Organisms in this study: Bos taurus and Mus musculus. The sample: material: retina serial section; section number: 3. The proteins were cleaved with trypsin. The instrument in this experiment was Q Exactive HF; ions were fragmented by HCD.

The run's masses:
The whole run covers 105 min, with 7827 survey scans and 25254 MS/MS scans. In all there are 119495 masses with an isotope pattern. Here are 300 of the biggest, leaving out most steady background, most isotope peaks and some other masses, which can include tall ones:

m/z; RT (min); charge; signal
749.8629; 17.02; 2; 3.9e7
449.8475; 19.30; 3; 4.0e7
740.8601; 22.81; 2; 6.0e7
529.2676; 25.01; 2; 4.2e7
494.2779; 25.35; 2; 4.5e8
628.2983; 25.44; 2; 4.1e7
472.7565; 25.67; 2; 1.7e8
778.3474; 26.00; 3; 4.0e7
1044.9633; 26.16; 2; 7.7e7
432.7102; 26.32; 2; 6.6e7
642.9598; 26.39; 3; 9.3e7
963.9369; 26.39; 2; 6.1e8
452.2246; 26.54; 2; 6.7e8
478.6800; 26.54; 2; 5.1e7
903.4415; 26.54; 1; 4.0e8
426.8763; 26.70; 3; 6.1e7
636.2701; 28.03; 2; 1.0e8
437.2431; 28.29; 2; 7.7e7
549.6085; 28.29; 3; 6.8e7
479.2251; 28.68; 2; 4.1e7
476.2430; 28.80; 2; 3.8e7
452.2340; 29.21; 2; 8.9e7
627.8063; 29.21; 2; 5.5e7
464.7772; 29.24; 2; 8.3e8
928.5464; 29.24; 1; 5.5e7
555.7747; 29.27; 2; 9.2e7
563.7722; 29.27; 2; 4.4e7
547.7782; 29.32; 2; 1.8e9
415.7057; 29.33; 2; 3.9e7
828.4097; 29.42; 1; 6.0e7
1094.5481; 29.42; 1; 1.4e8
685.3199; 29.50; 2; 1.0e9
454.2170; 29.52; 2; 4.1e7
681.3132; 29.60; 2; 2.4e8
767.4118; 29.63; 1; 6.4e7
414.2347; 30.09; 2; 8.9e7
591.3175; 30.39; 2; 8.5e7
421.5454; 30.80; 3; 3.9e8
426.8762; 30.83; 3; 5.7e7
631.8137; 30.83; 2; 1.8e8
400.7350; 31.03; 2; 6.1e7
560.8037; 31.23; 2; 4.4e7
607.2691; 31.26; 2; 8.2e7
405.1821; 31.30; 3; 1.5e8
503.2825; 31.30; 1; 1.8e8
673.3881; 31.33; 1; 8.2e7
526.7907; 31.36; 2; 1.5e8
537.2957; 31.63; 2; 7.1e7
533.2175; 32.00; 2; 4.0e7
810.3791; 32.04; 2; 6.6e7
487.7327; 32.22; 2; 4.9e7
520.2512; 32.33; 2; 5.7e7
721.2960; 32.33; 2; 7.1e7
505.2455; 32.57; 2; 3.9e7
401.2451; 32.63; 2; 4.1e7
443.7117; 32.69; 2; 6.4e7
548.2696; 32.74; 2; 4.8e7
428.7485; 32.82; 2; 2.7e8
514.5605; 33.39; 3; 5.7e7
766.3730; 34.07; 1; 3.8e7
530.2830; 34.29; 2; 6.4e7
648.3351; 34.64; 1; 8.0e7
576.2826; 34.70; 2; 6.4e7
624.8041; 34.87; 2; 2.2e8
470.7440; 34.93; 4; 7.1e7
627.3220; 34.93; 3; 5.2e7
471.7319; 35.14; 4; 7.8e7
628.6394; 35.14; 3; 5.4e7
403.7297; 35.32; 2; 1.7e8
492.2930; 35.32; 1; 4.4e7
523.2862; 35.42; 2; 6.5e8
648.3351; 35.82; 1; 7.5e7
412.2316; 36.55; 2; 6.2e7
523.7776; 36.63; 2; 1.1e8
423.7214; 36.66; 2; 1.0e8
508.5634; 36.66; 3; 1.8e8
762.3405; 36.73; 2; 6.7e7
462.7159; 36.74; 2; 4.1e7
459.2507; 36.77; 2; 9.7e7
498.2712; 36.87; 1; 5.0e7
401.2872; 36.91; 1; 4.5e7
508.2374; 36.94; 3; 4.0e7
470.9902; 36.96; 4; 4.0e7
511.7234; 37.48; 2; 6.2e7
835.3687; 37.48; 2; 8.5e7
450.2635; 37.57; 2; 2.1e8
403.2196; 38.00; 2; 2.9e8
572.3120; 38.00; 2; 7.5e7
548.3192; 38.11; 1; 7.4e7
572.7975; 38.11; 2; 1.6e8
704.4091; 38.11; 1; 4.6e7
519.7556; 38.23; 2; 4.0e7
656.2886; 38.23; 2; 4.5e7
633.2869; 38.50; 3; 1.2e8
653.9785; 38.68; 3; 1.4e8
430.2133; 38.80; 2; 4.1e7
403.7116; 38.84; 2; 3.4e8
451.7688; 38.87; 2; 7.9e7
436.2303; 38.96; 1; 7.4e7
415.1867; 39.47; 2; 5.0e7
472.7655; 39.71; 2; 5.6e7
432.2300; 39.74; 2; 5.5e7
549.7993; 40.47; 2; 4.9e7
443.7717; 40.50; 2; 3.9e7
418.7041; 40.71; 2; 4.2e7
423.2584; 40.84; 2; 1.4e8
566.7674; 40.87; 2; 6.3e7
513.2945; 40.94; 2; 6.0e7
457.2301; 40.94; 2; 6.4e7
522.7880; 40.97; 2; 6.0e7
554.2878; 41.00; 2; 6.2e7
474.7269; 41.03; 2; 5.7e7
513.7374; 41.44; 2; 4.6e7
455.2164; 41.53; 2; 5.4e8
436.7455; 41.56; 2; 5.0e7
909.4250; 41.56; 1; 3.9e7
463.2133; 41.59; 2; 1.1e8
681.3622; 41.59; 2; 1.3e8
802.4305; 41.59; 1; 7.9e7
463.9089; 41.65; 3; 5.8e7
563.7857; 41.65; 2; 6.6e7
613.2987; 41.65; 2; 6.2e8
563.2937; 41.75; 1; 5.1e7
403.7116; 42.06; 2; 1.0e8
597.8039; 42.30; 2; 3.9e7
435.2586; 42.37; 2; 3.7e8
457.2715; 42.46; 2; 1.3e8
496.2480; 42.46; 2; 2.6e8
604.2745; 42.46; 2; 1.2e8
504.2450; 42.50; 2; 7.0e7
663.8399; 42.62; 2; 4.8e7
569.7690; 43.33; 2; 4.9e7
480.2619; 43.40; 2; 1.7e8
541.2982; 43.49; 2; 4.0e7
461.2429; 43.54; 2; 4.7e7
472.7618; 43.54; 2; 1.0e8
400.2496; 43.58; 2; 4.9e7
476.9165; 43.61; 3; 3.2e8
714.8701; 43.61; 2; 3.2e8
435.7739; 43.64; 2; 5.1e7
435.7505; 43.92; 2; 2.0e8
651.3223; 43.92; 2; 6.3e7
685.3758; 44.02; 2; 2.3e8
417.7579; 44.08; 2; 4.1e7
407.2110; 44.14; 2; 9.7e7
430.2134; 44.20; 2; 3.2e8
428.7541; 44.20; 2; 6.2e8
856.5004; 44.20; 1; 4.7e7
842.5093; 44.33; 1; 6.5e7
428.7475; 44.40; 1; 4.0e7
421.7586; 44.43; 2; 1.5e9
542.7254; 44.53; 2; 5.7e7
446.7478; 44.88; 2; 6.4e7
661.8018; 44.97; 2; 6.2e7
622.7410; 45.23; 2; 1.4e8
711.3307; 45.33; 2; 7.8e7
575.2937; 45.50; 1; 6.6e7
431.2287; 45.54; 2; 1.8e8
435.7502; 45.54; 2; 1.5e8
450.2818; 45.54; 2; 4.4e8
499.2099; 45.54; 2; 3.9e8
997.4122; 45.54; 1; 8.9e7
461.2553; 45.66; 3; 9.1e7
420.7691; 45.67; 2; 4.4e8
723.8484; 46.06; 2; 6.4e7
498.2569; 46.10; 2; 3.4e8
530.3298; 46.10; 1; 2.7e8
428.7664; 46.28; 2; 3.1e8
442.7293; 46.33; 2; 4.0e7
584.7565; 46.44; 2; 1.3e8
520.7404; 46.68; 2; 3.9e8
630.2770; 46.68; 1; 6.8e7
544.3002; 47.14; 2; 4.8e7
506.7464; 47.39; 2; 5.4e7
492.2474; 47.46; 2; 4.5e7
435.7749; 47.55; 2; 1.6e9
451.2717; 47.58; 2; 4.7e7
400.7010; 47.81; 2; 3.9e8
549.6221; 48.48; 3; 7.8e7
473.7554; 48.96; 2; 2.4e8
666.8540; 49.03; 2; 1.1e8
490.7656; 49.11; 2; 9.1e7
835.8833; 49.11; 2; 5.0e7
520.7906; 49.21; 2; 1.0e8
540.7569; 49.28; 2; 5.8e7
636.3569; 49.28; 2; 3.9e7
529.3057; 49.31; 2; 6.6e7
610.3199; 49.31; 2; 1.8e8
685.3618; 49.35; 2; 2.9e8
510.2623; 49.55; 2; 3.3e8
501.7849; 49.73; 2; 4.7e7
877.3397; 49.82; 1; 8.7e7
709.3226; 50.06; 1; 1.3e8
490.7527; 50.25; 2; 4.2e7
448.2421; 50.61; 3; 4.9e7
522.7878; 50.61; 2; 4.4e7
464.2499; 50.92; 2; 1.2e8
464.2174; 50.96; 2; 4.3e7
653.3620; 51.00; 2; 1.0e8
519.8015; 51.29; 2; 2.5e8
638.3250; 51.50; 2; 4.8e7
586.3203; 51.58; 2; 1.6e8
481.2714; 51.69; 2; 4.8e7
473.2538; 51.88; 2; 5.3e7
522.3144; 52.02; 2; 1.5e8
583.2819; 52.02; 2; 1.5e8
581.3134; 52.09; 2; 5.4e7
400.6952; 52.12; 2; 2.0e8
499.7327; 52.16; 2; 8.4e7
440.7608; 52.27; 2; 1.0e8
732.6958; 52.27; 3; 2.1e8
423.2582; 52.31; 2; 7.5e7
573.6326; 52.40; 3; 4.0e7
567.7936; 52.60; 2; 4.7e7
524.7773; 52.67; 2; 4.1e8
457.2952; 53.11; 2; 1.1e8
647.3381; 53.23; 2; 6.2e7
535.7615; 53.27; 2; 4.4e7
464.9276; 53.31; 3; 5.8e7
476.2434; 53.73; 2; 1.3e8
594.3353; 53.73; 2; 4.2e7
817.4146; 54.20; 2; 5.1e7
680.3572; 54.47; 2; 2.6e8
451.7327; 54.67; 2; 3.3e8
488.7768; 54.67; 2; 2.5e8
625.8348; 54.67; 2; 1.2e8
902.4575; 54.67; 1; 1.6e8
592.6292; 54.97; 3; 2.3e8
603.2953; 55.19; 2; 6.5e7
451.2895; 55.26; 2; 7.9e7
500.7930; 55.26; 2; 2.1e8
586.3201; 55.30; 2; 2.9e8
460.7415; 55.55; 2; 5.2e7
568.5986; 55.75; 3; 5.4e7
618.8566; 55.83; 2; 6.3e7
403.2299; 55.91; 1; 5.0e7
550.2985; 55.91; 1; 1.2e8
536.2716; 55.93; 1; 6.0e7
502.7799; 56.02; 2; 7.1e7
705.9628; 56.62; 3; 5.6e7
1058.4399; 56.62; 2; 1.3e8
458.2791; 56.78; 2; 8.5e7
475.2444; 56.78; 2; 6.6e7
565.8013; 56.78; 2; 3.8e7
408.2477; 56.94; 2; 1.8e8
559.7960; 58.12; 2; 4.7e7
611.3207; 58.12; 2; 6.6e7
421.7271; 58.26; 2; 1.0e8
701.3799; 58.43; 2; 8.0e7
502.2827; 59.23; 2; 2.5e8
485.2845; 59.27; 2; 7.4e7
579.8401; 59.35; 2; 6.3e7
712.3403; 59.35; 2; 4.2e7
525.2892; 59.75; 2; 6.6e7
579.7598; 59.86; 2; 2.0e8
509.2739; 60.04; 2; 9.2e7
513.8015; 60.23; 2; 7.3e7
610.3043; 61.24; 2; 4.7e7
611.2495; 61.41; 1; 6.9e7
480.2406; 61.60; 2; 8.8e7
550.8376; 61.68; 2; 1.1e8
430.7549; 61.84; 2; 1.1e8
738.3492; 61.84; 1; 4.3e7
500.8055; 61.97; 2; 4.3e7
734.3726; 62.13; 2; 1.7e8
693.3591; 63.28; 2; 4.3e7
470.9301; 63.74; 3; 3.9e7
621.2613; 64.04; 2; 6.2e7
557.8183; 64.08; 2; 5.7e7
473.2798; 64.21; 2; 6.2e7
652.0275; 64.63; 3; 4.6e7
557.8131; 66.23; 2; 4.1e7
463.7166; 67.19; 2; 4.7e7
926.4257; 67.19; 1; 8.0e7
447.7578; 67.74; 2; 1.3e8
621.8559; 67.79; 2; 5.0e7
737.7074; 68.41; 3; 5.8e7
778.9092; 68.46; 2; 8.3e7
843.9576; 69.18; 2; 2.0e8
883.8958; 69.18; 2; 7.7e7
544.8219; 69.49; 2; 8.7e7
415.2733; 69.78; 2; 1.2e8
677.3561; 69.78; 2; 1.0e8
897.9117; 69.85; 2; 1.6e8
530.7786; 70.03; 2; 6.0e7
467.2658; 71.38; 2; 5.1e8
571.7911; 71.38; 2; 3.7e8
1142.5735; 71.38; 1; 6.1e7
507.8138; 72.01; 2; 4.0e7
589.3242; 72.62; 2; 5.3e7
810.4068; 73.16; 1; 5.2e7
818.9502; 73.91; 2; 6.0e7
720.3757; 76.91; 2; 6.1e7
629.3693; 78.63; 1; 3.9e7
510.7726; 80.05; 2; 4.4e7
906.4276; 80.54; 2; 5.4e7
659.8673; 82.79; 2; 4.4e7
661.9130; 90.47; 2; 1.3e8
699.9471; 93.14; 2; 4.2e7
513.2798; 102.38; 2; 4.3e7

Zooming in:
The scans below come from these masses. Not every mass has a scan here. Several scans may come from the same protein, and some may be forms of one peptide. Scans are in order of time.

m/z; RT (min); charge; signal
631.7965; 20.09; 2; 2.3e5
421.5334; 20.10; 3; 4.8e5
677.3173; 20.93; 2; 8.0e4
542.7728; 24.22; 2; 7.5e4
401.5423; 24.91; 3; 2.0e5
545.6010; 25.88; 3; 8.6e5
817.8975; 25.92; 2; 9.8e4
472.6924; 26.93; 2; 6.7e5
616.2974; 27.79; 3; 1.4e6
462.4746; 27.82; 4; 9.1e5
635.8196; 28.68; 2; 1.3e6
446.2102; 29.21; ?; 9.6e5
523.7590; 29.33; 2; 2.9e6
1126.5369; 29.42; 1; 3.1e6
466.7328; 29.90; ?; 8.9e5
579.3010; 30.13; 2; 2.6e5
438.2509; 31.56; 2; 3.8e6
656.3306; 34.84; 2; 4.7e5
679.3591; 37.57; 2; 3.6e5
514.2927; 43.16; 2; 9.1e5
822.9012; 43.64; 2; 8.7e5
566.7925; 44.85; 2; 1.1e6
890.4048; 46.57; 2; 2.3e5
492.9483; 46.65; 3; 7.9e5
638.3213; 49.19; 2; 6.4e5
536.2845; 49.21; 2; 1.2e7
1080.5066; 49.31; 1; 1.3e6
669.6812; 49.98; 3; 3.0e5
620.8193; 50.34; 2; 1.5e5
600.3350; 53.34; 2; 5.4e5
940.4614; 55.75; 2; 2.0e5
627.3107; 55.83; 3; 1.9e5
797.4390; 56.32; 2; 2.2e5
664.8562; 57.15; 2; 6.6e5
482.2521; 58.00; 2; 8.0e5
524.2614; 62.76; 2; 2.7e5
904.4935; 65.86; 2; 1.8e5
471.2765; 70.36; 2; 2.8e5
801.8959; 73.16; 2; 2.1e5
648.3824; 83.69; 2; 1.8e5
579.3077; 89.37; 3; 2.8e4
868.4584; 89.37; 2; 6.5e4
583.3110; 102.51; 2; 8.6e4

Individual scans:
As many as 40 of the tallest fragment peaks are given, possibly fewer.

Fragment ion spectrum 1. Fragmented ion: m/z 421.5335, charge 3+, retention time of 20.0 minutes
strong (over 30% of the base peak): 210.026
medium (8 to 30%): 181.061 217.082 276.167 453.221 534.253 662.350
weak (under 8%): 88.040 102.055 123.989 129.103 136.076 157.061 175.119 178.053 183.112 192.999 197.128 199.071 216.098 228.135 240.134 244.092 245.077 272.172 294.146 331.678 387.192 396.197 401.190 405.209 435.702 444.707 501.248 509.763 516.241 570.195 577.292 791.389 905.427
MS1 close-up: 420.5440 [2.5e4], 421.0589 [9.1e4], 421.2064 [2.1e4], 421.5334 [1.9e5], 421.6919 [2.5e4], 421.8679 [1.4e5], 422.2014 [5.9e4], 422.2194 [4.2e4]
Top candidate: DELNEKEETR [0.99]
Ion assignments:
mz,ion
88.040,a1
102.055,Imm-E
175.119,y1
216.098,int. NE-CO
217.082,a2
228.135,int. LN
244.092,int. NE
245.077,b2
276.167,y2
331.678,y5²⁺
396.197,y6²⁺
405.209,y3
444.707,y7-NH3²⁺
453.221,y7²⁺
501.248,y8-NH3²⁺
509.763,y8²⁺
516.241,y4-H2O
534.253,y4
662.350,y5
791.389,y6
905.427,y7

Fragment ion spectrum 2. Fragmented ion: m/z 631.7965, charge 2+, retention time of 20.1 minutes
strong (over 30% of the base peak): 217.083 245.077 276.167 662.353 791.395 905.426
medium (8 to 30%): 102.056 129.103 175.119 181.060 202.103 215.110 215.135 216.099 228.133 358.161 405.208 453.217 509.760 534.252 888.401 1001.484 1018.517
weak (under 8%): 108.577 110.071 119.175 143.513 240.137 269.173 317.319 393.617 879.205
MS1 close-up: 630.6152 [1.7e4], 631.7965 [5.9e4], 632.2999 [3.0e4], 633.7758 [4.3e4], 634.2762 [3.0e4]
The same neutral mass as scan 1, at another charge and at about the same time. Shared peaks include scan 1's y2, y3, y4, y5, y6, y7, y7²⁺ and y8²⁺.
Top candidate: DELNEKEETR [0.99]
Ion assignments:
mz,ion
102.056,Imm-E
175.119,y1
217.083,a2
228.133,int. LN
245.077,b2
276.167,y2
358.161,b3
405.208,y3
453.217,y7²⁺
509.760,y8²⁺
534.252,y4
662.353,y5
791.395,y6
888.401,y7-NH3
905.426,y7
1001.484,y8-NH3
1018.517,y8

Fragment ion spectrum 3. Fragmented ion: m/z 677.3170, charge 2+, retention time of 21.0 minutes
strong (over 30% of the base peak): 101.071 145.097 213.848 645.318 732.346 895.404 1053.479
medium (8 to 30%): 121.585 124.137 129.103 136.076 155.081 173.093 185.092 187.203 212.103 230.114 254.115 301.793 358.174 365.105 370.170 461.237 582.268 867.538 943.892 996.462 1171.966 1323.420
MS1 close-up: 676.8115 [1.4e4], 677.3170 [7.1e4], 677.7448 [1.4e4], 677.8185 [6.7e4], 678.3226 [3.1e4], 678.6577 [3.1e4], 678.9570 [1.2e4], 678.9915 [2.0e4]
Top candidate: ATQGTYSPSGQEK [0.99]
Ion assignments:
mz,ion
101.071,Imm-Q
129.103,y1-H2O
136.076,Imm-Y
145.097,a2
155.081,b2-H2O
173.093,b2
185.092,int. SP
212.103,int. TQ-H2O
230.114,int. TQ
358.174,b4
370.170,int. PSGQ
461.237,y4
582.268,y11-H2O²⁺
645.318,y6
732.346,y7
895.404,y8
996.462,y9
1053.479,y10

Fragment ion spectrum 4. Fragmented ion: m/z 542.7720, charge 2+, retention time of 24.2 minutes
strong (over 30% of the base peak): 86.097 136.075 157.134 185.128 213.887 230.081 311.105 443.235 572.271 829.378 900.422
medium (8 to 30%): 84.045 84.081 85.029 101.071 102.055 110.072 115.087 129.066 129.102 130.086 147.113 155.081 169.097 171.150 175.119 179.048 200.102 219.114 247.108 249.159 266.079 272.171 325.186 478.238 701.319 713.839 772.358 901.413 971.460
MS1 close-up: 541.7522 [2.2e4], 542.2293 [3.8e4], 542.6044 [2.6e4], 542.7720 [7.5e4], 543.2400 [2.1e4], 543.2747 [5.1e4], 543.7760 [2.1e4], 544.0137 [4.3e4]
Top candidate: LAAGAEEGGGPR [0.99]
Ion assignments:
mz,ion
84.045,Imm-E-H2O
86.097,Imm-L/I
101.071,int. AG-CO
102.055,Imm-E
129.066,int. AG
155.081,int. GP
157.134,a2
175.119,y1
185.128,b2
200.102,int. AAG
272.171,y2
443.235,y5
701.319,y7
772.358,y8
829.378,y9
900.422,y10
971.460,y11

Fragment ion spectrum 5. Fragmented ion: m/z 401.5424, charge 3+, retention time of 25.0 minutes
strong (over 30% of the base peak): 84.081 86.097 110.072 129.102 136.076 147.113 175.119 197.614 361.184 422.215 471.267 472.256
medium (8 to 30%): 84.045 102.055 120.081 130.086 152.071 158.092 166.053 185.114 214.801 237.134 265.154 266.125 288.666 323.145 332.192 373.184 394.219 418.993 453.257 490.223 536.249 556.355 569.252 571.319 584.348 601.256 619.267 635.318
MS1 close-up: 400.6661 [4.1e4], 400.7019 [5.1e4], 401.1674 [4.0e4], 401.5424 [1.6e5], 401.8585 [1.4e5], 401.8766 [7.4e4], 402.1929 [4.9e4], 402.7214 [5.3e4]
Top candidate: RQVSIEEGER [0.99]
Ion assignments:
mz,ion
84.045,Imm-E-H2O
86.097,Imm-L/I
102.055,Imm-E
158.092,y1-NH3
175.119,y1
361.184,y3
453.257,b4-H2O
471.267,b4
490.223,y4
556.355,a5
584.348,b5
601.256,y5-H2O
619.267,y5

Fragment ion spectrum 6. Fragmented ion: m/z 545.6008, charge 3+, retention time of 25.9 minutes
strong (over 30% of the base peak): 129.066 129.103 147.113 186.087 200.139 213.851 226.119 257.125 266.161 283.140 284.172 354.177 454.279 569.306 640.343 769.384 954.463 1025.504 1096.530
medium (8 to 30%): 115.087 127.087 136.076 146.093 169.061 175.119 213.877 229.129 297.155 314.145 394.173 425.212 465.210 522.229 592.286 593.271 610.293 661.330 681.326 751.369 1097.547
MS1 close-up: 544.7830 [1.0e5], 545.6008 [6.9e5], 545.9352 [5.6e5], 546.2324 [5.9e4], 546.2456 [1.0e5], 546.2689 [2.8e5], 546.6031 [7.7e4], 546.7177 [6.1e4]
Top candidate: AGQGPQAAGQEADAVHK [0.99]
Ion assignments:
mz,ion
129.066,b2
129.103,y1-H2O
147.113,y1
186.087,int. GQ
226.119,int. PQ
229.129,a3
257.125,b3
266.161,y2-H2O
283.140,int. QGP
284.172,y2
297.155,int. PQA
314.145,b4
354.177,int. GPQA
394.173,b5-NH3
425.212,int. PQAAG
454.279,y4
522.229,b6-NH3
569.306,y5
592.286,b7-H2O
593.271,b7-NH3
610.293,b7
640.343,y6
661.330,y13²⁺
681.326,b8
751.369,y7-H2O
769.384,y7
954.463,y9
1025.504,y10
1096.530,y11

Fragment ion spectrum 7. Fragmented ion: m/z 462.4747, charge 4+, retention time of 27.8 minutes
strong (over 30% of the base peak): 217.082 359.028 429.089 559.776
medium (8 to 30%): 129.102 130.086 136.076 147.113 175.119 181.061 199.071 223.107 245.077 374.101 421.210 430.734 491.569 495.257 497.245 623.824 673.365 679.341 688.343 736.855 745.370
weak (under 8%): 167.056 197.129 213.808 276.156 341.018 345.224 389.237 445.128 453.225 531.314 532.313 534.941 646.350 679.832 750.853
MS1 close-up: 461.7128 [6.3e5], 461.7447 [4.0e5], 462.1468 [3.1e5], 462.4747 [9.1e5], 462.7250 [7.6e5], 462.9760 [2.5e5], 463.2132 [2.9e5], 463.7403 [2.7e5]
Relative to scan 1, this peptide measures about 584.29 Da heavier. Recurring here: scan 1's b2 and y1. Moved by the same mass, divided by the ion's charge: that scan's y5²⁺ to 623.824 (y10²⁺ here), y6²⁺ to 688.343 (y11²⁺ here), y7²⁺ to 745.370 (y12²⁺ here).
Top candidate: DELNEKEETREEAVR [0.99]
Ion assignments:
mz,ion
175.119,y1
217.082,a2
245.077,b2
345.224,y3
430.734,y7²⁺
495.257,y8²⁺
497.245,y12³⁺
534.941,y13³⁺
559.776,y9²⁺
623.824,y10²⁺
679.341,y11-H2O²⁺
679.832,y11-NH3²⁺
688.343,y11²⁺
736.855,y12-NH3²⁺
745.370,y12²⁺

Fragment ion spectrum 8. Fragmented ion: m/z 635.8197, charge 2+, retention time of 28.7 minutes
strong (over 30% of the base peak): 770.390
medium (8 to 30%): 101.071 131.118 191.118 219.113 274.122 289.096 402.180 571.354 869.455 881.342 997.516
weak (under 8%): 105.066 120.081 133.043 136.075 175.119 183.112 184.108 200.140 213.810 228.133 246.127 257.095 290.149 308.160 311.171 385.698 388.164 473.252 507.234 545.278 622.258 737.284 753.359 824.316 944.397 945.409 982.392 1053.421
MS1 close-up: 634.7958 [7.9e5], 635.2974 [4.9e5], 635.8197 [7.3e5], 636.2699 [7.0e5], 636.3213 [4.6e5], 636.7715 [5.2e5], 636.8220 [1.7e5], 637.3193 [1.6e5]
Top candidate: LC(+57.02)QVPQNAANR [0.99]
Ion assignments:
mz,ion
101.071,Imm-Q
133.043,Imm-C(cam)
175.119,y1
200.140,int. QV-CO
228.133,int. QV
246.127,a2
274.122,b2
289.096,int. C(+57.02)Q
385.698,y7²⁺
388.164,int. C(+57.02)QV
402.180,b3
545.278,y5
753.359,y7-NH3
770.390,y7
869.455,y8
997.516,y9

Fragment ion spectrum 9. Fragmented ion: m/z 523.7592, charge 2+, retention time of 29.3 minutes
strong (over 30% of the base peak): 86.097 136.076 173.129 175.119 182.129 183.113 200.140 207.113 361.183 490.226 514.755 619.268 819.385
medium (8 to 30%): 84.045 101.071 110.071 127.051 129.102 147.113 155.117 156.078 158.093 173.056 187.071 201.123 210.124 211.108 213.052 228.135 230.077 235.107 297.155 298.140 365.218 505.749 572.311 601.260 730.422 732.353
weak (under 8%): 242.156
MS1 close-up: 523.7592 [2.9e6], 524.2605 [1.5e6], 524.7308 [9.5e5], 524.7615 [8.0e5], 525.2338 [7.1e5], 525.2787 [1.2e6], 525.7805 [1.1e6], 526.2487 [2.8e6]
Against scan 5, the neutral mass is about 156.10 Da lighter. Recurring here: that scan's y1, y3, y4 and y5.
Top candidate: QVSIEEGER [0.99]
Ion assignments:
mz,ion
84.045,Imm-E-H2O
86.097,Imm-L/I
101.071,a1
158.093,y1-NH3
173.129,int. SI-CO
175.119,y1
183.113,int. SI-H2O
187.071,int. EG
200.140,a2
201.123,int. SI
210.124,b2-H2O
211.108,b2-NH3
228.135,b2
297.155,b3-H2O
298.140,b3-NH3
361.183,y3
490.226,y4
514.755,prec-H2O²⁺
601.260,y5-H2O
619.268,y5
732.353,y6
819.385,y7

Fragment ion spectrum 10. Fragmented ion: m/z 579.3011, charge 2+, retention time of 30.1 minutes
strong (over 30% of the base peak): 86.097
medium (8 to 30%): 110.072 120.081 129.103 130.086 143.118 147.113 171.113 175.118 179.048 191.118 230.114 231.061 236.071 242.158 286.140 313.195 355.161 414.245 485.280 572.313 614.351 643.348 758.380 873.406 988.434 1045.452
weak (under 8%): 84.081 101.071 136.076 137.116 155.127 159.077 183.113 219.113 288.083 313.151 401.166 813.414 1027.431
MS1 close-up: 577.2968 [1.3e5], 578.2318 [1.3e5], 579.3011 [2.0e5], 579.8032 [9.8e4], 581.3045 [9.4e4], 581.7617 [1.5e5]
Top candidate: AFTSHPQELK [0.90]
Ion assignments:
mz,ion
84.081,Imm-K-NH3
86.097,Imm-L/I
101.071,Imm-Q
110.072,Imm-H
120.081,Imm-F
129.103,y1-H2O
130.086,y1-NH3
147.113,y1
191.118,a2
219.113,b2
355.161,int. PQE
614.351,y5

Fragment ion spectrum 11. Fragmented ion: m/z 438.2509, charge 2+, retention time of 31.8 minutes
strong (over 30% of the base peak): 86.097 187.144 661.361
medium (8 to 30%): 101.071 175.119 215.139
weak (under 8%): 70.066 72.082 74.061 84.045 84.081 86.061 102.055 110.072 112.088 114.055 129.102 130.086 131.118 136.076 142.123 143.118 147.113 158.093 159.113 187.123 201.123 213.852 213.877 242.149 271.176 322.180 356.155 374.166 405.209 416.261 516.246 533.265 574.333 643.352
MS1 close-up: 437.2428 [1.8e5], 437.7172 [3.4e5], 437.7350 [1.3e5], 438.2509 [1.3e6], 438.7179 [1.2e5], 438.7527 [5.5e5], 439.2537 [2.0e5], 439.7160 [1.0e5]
Top candidate: TISGTGALR [0.98]
Ion assignments:
mz,ion
74.061,a1
86.097,Imm-L/I
112.088,Imm-R-NH3
158.093,y1-NH3
175.119,y1
187.144,a2
201.123,int. IS
215.139,b2
242.149,int. GAL
271.176,y2-NH3
322.180,y7-H2O²⁺
416.261,y4
574.333,y6
643.352,y7-H2O
661.361,y7

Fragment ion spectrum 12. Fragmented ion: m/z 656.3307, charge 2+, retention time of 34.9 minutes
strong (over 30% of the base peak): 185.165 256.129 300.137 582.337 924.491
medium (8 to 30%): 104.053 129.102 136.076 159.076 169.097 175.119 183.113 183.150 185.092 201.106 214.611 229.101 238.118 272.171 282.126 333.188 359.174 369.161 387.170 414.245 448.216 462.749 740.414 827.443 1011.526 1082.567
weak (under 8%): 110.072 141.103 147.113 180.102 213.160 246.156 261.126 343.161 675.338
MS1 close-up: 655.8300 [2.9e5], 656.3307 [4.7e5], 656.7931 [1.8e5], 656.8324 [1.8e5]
Top candidate: MPASPSGTPAPAAR isolated at M+1 [0.99]
Ion assignments:
mz,ion
104.053,Imm-M
141.103,int. PA-CO
159.076,int. AS
169.097,int. PA
175.119,y1
185.092,int. SP
201.106,a2
229.101,b2
238.118,int. PAS-H2O
246.156,y2
256.129,int. PAS
282.126,b3-H2O
300.137,b3
333.188,y7-H2O²⁺
343.161,int. ASPS
359.174,a4
369.161,b4-H2O
387.170,b4
414.245,y4
462.749,y10²⁺
582.337,y6
740.414,y8
827.443,y9
924.491,y10
1011.526,y11
1082.567,y12

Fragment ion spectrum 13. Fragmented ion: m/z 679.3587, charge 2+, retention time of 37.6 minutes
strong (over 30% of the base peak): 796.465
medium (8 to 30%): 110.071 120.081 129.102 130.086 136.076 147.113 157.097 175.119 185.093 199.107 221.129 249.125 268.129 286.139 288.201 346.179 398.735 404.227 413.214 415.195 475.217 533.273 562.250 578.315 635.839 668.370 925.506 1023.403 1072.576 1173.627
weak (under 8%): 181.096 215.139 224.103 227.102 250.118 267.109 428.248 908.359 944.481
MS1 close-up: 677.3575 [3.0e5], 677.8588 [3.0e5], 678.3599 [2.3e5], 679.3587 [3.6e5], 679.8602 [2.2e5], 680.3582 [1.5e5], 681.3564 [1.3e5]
Top candidate: SPTFEPERPVAK [0.99]
Ion assignments:
mz,ion
120.081,Imm-F
129.102,y1-H2O
130.086,y1-NH3
147.113,y1
157.097,a2
181.096,int. PT-H2O
185.093,b2
199.107,int. PT
221.129,int. TF-CO
227.102,int. EP
249.125,int. TF
268.129,b3-H2O
286.139,b3
398.735,y7²⁺
415.195,b4-H2O
475.217,int. PTFE
562.250,b5
578.315,y10-H2O²⁺
635.839,y11²⁺
796.465,y7
925.506,y8
1072.576,y9
1173.627,y10

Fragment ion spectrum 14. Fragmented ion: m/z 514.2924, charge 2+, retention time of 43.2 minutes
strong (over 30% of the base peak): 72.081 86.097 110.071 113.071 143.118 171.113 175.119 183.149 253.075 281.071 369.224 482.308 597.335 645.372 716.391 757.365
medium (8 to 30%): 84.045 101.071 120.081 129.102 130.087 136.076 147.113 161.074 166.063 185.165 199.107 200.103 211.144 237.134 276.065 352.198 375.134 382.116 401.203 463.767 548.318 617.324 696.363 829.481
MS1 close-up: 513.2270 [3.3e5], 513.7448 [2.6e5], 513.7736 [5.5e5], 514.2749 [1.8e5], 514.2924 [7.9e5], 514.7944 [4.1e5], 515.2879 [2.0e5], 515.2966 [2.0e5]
Top candidate: TPLVNENLK [0.99]
Ion assignments:
mz,ion
72.081,Imm-V
84.045,Imm-E-H2O
86.097,Imm-L/I
129.102,y1-H2O
130.087,y1-NH3
147.113,y1
171.113,a2
199.107,b2
463.767,y8²⁺
617.324,y5
716.391,y6
829.481,y7

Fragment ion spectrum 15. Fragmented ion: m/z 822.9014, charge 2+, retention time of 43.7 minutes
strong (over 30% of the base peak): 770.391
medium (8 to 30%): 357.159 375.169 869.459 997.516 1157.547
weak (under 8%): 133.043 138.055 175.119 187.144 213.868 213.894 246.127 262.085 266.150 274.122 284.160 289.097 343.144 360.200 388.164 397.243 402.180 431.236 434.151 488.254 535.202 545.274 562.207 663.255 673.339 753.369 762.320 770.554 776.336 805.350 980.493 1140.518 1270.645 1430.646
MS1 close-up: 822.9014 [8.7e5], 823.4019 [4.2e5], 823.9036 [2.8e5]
Against scan 8, the neutral mass is about 374.16 Da heavier. Recurring here: that scan's y1, y5, y7, y8 and y9. Moved by the same mass: scan 8's b3 to 776.336 (b6 here).
Top candidate: ITC(+57.02)LC(+57.02)QVPQNAANR [0.99]
Ion assignments:
mz,ion
133.043,Imm-C(cam)
175.119,y1
187.144,a2
246.127,int. C(+57.02)L-CO
262.085,int. TC(+57.02)
274.122,int. C(+57.02)L
289.097,int. C(+57.02)Q
357.159,b3-H2O
360.200,y3
375.169,b3
388.164,int. C(+57.02)QV
402.180,int. LC(+57.02)Q
431.236,y4
434.151,int. C(+57.02)LC(+57.02)
488.254,b4
535.202,int. TC(+57.02)LC(+57.02)
545.274,y5
562.207,int. C(+57.02)LC(+57.02)Q
673.339,y6
753.369,y7-NH3
770.391,y7
776.336,b6
869.459,y8
980.493,y9-NH3
997.516,y9
1140.518,y10-NH3
1157.547,y10
1270.645,y11

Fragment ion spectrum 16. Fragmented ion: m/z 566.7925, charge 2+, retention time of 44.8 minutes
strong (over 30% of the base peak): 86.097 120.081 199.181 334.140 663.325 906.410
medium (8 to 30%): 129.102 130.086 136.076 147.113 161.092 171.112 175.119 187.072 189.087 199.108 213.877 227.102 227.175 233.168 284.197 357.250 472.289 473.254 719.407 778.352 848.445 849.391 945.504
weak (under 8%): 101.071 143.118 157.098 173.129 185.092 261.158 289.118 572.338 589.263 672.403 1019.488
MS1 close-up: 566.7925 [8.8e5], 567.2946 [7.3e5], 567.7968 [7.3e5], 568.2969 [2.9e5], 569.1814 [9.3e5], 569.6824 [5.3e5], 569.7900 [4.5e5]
Top candidate: LLGADGGC(+57.02)ITR [0.99]
Ion assignments:
mz,ion
86.097,Imm-L/I
143.118,int. LG-CO
171.112,int. LG
175.119,y1
187.072,int. AD
199.181,a2
227.175,b2
284.197,b3
663.325,y6
778.352,y7
849.391,y8
906.410,y9
1019.488,y10

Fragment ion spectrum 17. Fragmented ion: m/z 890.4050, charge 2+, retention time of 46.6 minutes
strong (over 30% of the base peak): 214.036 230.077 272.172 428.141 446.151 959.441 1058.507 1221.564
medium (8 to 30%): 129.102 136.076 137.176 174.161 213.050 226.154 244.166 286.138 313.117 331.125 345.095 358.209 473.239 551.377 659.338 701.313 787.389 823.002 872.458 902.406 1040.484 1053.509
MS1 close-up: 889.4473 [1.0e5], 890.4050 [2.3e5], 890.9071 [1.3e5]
Top candidate: DNTDIYVGDQSVDNPK [0.99]
Ion assignments:
mz,ion
129.102,y1-H2O
136.076,Imm-Y
213.050,b2-NH3
226.154,y2-H2O
230.077,b2
244.166,y2
313.117,b3-H2O
331.125,b3
358.209,y3
428.141,b4-H2O
446.151,b4
473.239,y4
659.338,y6
787.389,y7
902.406,y8
959.441,y9
1040.484,y10-H2O
1058.507,y10
1221.564,y11

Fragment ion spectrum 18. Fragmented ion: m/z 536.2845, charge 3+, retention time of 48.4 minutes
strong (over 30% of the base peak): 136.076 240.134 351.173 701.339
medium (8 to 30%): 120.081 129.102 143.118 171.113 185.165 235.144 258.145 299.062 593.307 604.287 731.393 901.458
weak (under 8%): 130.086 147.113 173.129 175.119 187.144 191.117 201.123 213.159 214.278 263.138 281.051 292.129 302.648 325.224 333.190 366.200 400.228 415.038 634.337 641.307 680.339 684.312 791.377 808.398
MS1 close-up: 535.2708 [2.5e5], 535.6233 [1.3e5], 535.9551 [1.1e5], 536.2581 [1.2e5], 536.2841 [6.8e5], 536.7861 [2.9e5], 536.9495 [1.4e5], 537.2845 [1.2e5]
Top candidate: AFTQN(+0.98)TLVPPHPQR [0.30]; AFTQ(+0.98)NTLVPPHPQR [0.05]
Ion assignments for the first candidate:
mz,ion
120.081,Imm-F
175.119,y1
191.117,a2
366.200,y6²⁺
400.228,y3
634.337,y5
731.393,y6

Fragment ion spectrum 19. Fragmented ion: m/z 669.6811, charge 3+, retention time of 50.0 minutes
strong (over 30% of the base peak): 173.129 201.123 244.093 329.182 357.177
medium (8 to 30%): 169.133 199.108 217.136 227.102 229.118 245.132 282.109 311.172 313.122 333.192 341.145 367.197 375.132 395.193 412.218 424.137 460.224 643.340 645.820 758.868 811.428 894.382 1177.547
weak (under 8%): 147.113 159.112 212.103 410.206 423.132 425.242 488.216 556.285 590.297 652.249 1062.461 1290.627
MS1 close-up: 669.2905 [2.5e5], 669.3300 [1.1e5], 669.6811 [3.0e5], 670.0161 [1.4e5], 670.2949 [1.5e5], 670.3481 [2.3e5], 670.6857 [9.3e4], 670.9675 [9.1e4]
Top candidate: unknown

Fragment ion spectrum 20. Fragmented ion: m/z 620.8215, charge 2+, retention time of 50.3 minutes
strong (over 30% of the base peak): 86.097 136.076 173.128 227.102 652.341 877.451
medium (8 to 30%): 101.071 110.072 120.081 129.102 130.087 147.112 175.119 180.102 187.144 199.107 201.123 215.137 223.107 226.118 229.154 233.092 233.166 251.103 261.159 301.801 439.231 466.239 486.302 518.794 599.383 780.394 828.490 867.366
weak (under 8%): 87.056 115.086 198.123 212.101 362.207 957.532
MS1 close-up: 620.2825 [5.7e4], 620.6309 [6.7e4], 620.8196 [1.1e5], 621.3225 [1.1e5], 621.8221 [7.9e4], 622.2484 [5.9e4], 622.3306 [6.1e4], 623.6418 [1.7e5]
Top candidate: YSIPQSVQYR [0.90]
Ion assignments:
mz,ion
86.097,Imm-L/I
101.071,Imm-Q
136.076,Imm-Y
173.128,int. SI-CO
175.119,y1
198.123,int. PQ-CO
201.123,int. SI
223.107,a2
226.118,int. PQ
233.092,b2-H2O
251.103,b2
439.231,y7²⁺
466.239,y3
652.341,y5
780.394,y6
877.451,y7

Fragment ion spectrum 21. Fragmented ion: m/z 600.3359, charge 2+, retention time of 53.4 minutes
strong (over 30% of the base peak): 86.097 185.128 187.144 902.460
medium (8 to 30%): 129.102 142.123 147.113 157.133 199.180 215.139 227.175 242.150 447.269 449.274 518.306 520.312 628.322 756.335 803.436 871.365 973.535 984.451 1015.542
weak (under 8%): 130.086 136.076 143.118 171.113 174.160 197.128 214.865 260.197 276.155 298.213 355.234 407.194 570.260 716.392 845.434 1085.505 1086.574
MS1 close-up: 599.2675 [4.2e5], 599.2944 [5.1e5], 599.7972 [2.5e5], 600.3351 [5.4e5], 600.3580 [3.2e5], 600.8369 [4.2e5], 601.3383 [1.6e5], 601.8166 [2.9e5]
Top candidate: LALGENNEVLK [0.99]
Ion assignments:
mz,ion
86.097,Imm-L/I
129.102,y1-H2O
130.086,y1-NH3
143.118,int. LG-CO
147.113,y1
157.133,a2
171.113,int. LG
185.128,b2
242.150,int. ALG
260.197,y2
298.213,b3
355.234,b4
716.392,y6
845.434,y7
902.460,y8
1015.542,y9
1086.574,y10

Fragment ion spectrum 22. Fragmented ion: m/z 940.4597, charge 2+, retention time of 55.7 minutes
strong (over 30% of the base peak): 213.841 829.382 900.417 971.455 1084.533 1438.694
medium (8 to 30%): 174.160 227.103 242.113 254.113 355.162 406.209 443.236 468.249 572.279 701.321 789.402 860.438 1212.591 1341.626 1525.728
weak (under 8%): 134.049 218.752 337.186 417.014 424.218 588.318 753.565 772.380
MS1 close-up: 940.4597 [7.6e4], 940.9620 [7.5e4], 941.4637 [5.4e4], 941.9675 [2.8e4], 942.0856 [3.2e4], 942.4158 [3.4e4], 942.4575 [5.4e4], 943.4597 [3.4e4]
Against scan 4, this peptide measures about 795.38 Da heavier. Shared peaks include that scan's y5, y7, y9, y10 and y11.
Top candidate: LGPSSPEQLAAGAEEGGGPR [0.99]
Ion assignments:
mz,ion
227.103,int. PE
242.113,int. GPS
337.186,b4-H2O
355.162,int. PEQ
424.218,b5-H2O
443.236,y5
468.249,int. PEQL
572.279,y6
701.321,y7
829.382,y9
900.417,y10
971.455,y11
1084.533,y12
1212.591,y13
1438.694,y15
1525.728,y16

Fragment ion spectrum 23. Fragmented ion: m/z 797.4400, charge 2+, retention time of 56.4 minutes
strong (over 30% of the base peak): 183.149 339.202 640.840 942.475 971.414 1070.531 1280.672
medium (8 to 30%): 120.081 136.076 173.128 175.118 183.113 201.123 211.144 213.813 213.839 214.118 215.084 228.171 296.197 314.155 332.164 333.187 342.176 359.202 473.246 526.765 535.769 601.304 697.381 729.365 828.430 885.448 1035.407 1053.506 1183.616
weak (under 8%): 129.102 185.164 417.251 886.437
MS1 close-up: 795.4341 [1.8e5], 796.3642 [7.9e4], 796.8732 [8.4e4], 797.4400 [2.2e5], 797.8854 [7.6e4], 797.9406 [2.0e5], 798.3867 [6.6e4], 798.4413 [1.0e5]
Top candidate: VTLPLQGGVQQNPSR [0.99]
Ion assignments:
mz,ion
173.128,a2
175.118,y1
183.113,b2-H2O
183.149,int. LP-CO
201.123,b2
211.144,int. LP
214.118,int. GGV
296.197,b3-H2O
339.202,int. PLQ
342.176,y3-NH3
359.202,y3
473.246,y4
526.765,y10-H2O²⁺
535.769,y10²⁺
601.304,y5
640.840,y12²⁺
697.381,y13²⁺
729.365,y6
828.430,y7
885.448,y8
942.475,y9
1053.506,y10-NH3
1070.531,y10
1183.616,y11
1280.672,y12

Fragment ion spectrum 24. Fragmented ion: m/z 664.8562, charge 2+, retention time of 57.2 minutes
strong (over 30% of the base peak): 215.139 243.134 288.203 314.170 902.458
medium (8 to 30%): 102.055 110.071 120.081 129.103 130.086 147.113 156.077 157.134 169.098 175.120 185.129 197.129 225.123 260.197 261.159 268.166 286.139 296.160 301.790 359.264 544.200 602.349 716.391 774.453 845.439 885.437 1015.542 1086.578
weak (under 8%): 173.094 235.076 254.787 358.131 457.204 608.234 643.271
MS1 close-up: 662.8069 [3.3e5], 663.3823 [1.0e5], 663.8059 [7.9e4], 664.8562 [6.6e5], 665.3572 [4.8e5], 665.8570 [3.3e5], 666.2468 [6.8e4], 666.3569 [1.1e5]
Compared with scan 21, the neutral mass is about 129.04 Da heavier. Shared peaks include scan 21's y1, y2, y6, y7, y8, y9 and y10. Shifted by that mass: scan 21's b2 to 314.170 (b3 here).
Top candidate: ELALGENNEVLK [0.99]
Ion assignments:
mz,ion
102.055,a1
129.103,y1-H2O
130.086,y1-NH3
147.113,y1
157.134,int. LA-CO
185.129,int. LA
215.139,a2
225.123,b2-H2O
243.134,b2
260.197,y2
296.160,b3-H2O
314.170,b3
359.264,y3
457.204,int. NNEV
602.349,y5
716.391,y6
845.439,y7
885.437,y8-NH3
902.458,y8
1015.542,y9
1086.578,y10

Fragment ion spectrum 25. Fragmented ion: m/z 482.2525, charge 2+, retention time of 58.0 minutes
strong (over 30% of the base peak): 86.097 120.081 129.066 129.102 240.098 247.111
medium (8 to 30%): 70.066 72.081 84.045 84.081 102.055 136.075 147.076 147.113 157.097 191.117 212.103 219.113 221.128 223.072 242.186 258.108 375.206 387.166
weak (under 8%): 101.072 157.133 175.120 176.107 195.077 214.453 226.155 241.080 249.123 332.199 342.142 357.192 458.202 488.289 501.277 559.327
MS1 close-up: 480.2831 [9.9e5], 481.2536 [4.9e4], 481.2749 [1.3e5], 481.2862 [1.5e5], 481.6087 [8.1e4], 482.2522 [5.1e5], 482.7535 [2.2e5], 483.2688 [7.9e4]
Top candidate: EQFALKPM [0.99]
Ion assignments:
mz,ion
70.066,Imm-P
84.045,Imm-E-H2O
84.081,Imm-K-NH3
86.097,Imm-L/I
101.072,Imm-Q
102.055,a1
120.081,Imm-F
191.117,int. FA-CO
219.113,int. FA
226.155,int. KP
240.098,b2-H2O
241.080,b2-NH3
242.186,int. LK
247.111,y2
258.108,b2
332.199,int. FAL
375.206,y3
387.166,b3-H2O
458.202,b4-H2O
488.289,y4
559.327,y5

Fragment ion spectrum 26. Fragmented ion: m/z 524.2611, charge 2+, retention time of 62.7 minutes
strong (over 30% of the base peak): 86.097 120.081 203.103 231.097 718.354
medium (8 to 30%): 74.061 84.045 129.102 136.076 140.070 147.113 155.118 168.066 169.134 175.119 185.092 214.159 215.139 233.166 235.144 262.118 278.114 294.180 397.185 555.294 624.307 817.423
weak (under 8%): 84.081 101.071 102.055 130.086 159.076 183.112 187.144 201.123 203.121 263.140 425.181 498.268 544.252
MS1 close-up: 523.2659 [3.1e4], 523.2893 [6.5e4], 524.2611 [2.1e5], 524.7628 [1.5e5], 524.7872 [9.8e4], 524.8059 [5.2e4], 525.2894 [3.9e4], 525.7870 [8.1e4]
Top candidate: TEVYGGFFK [0.99]
Ion assignments:
mz,ion
74.061,a1
84.045,Imm-E-H2O
84.081,Imm-K-NH3
102.055,Imm-E
120.081,Imm-F
129.102,y1-H2O
130.086,y1-NH3
136.076,Imm-Y
147.113,y1
203.103,a2
231.097,b2
235.144,int. VY-CO
262.118,int. GGF
263.140,int. VY
278.114,int. YGG
294.180,y2
425.181,int. YGGF
498.268,y4
555.294,y5
718.354,y6
817.423,y7

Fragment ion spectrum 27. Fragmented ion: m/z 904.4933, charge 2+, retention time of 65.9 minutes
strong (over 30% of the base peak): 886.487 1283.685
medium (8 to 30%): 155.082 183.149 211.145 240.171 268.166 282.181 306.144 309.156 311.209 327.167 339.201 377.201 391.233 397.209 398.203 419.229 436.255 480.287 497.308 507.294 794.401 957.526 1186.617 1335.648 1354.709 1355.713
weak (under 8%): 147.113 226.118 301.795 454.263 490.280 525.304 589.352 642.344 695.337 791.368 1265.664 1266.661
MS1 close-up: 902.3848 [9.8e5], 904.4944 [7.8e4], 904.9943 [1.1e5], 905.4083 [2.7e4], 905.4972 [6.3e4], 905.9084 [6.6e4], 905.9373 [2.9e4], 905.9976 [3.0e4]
Top candidate: SVGPLAPTQAPAEVITEK [0.99]
Ion assignments:
mz,ion
147.113,y1
155.082,int. GP
183.149,int. PL-CO
211.145,int. PL
226.118,b3-H2O
268.166,int. GPL
282.181,int. PLA
309.156,int. PTQ-H2O
327.167,int. PTQ
339.201,int. GPLA
377.201,y3
397.209,int. PAEV
398.203,int. APTQ
436.255,b5-H2O
454.263,b5
490.280,y4
497.308,a6
507.294,b6-H2O
525.304,b6
589.352,y5
642.344,y12²⁺
886.487,y8
957.526,y9
1186.617,y11
1265.664,y12-H2O
1266.661,y12-NH3
1283.685,y12
1354.709,y13
1355.713,y13+i

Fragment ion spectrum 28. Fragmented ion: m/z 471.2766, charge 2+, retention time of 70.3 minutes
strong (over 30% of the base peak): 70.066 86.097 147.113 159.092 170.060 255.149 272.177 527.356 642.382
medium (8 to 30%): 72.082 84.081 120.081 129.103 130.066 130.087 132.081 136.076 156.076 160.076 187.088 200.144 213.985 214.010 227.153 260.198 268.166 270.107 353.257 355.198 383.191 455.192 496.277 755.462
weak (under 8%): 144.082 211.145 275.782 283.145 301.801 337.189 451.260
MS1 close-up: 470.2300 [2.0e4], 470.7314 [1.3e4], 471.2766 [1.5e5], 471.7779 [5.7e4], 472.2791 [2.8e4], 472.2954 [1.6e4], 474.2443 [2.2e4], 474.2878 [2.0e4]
Top candidate: WLDGPLIK [0.99]
Ion assignments:
mz,ion
70.066,Imm-P
84.081,Imm-K-NH3
86.097,Imm-L/I
129.103,y1-H2O
130.087,y1-NH3
147.113,y1
159.092,Imm-W
211.145,int. PL
260.198,y2
268.166,int. GPL
270.107,int. DGP
272.177,a2
383.191,int. LDGP
527.356,y5
642.382,y6
755.462,y7

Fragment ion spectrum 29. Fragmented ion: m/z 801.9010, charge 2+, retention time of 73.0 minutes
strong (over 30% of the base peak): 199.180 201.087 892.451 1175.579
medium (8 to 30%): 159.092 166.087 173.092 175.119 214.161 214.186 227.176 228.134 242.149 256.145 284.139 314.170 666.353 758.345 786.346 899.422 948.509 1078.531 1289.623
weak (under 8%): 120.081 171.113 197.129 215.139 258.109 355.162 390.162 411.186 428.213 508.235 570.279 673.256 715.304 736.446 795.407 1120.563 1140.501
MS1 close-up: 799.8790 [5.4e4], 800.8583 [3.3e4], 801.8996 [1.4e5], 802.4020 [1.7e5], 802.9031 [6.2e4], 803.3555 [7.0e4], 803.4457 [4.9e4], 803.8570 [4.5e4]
Top candidate: AELNPWPEYINTR [0.99]
Ion assignments:
mz,ion
159.092,Imm-W
173.092,a2
175.119,y1
201.087,b2
228.134,int. LN
256.145,int. PW-CO
284.139,int. PW
314.170,b3
390.162,int. PEY
411.186,b4-NH3
428.213,b4
508.235,b5-NH3
666.353,y5
892.451,y7
1078.531,y8
1175.579,y9
1289.623,y10

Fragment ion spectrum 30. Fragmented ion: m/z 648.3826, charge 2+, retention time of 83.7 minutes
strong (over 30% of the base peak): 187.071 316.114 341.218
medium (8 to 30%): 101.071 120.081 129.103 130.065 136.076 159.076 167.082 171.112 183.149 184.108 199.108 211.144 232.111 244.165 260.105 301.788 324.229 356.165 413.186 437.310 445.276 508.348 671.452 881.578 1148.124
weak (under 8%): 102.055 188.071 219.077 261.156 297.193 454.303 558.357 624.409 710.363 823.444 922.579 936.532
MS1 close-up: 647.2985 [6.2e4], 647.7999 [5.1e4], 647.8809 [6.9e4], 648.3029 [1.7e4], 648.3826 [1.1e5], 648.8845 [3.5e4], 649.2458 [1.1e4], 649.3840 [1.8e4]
Top candidate: DAEVPIILAINK [0.98]
Ion assignments:
mz,ion
102.055,Imm-E
129.103,y1-H2O
159.076,a2
187.071,b2
261.156,y2
316.114,b3
324.229,int. PII
437.310,int. PIIL
445.276,y4
508.348,int. PIILA
558.357,y5
671.452,y6
881.578,y8

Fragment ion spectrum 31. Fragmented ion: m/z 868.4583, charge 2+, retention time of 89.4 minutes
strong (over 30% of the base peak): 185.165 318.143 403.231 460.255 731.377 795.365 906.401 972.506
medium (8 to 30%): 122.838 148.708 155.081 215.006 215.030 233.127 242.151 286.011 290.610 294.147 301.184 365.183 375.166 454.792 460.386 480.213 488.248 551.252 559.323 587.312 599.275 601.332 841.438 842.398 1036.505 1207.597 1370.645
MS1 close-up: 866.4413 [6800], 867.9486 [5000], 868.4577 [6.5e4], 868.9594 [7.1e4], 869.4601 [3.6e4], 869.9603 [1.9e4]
Top candidate: IVGPYGILQPFADAM(+15.99)K [0.90]
Ion assignments:
mz,ion
185.165,a2
294.147,y2
301.184,y3-CH4SO
318.143,int. GPY
365.183,y3
375.166,int. GPYG
480.213,y4
551.252,y5
559.323,a6
587.312,b6
795.365,y7
906.401,y8-NH3
972.506,y9-CH4SO
1036.505,y9

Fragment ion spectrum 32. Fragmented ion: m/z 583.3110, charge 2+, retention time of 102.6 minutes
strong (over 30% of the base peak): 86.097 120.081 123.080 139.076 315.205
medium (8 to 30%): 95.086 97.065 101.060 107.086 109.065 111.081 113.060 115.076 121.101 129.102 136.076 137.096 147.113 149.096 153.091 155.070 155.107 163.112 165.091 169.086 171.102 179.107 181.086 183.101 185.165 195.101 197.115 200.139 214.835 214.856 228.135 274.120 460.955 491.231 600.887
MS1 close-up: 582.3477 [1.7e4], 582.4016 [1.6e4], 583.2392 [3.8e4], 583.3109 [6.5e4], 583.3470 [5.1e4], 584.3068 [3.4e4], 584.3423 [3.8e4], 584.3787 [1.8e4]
Top candidate: none found

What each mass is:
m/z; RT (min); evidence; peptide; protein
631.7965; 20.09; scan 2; DELNEKEETR; Rlbp1
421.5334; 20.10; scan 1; DELNEKEETR; Rlbp1
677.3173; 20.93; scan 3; ATQGTYSPSGQEK; Crb1
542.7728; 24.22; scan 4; LAAGAEEGGGPR; Purb
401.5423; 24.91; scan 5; RQVSIEEGER; Rab6a
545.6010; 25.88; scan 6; AGQGPQAAGQEADAVHK; Nphp4
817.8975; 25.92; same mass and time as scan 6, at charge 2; AGQGPQAAGQEADAVHK; Nphp4
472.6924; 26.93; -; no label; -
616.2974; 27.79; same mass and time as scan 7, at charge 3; DELNEKEETREEAVR; Rlbp1
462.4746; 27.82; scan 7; DELNEKEETREEAVR; Rlbp1
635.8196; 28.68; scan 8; LC(+57.02)QVPQNAANR; Aars1
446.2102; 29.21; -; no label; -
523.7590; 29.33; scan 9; QVSIEEGER; Rab6a
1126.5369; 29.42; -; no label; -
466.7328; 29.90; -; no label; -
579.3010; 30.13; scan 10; AFTSHPQELK; Nphp4
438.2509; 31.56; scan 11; TISGTGALR; Got2
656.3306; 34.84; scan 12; MPASPSGTPAPAAR isolated at M+1; Nphp4
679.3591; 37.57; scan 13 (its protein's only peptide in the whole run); SPTFEPERPVAK; Scrn3 (rests on one peptide)
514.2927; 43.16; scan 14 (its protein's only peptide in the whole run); TPLVNENLK; Cep43 (rests on one peptide)
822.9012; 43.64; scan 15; ITC(+57.02)LC(+57.02)QVPQNAANR; Aars1
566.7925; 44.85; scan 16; LLGADGGC(+57.02)ITR; Ndufs1
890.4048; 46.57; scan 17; DNTDIYVGDQSVDNPK; Crb1
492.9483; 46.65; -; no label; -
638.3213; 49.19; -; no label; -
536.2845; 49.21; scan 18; AFTQN(+0.98)TLVPPHPQR (only a guess); Nphp4, if the peptide is right
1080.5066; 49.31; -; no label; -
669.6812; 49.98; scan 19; no label; -
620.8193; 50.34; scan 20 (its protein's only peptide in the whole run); YSIPQSVQYR; Cngb3 (rests on one peptide)
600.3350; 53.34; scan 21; LALGENNEVLK; Got2
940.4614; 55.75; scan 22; LGPSSPEQLAAGAEEGGGPR; Purb
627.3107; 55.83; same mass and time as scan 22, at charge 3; LGPSSPEQLAAGAEEGGGPR; Purb
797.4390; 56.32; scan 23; VTLPLQGGVQQNPSR; Nphp4
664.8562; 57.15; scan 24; ELALGENNEVLK; Got2
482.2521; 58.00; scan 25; EQFALKPM; Tars1
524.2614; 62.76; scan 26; TEVYGGFFK; Crb1
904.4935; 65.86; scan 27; SVGPLAPTQAPAEVITEK; Nphp4
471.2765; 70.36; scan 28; WLDGPLIK; Nphp4
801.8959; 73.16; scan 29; AELNPWPEYINTR; Tars1
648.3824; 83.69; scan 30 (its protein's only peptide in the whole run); DAEVPIILAINK; Mtif2 (rests on one peptide)
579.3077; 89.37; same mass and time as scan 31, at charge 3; IVGPYGILQPFADAM(+15.99)K; Mtnd1
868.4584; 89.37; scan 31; IVGPYGILQPFADAM(+15.99)K; Mtnd1
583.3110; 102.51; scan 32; no label; -

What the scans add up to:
- Scans 1, 2 and 7: 2 peptides of Retinaldehyde-binding protein 1 (Rlbp1, Q9Z275). These scans cover residues 50-64 of its 317 residues.
- Scans 3, 17 and 26: 3 peptides of Protein crumbs homolog 1 (Crb1, Q8VHS2). These scans cover residues 840-848, 1075-1090 and 1373-1385 of its 1405 residues.
- Scans 4 and 22: 2 peptides of Transcriptional regulator protein Pur-beta (Purb, O35295). These scans cover residues 109-128 of its 324 residues.
- Scans 5 and 9: 2 peptides of Ras-related protein Rab-6A (Rab6a, P35279). These scans cover residues 134-143 of its 208 residues.
- Scans 6, 10, 12, 23, 27 and 28: 6 peptides of Nephrocystin-4 (Nphp4, P59240). These scans cover residues 37-44, 406-420, 472-485, 896-912, 1068-1085 and 1262-1271 of its 1425 residues. Scan 18 may belong here too.
- Scans 8 and 15: 2 peptides of Alanine--tRNA ligase, cytoplasmic (Aars1, Q8BGQ7). These scans cover residues 899-912 of its 968 residues.
- Scans 11, 21 and 24: 3 peptides of Aspartate aminotransferase, mitochondrial (Got2, P05202). These scans cover residues 111-122 and 131-139 of its 430 residues.
- Scans 25 and 29: 2 peptides of Threonine--tRNA ligase 1, cytoplasmic (Tars1, Q9D0R2). These scans cover residues 44-56 and 403-410 of its 722 residues.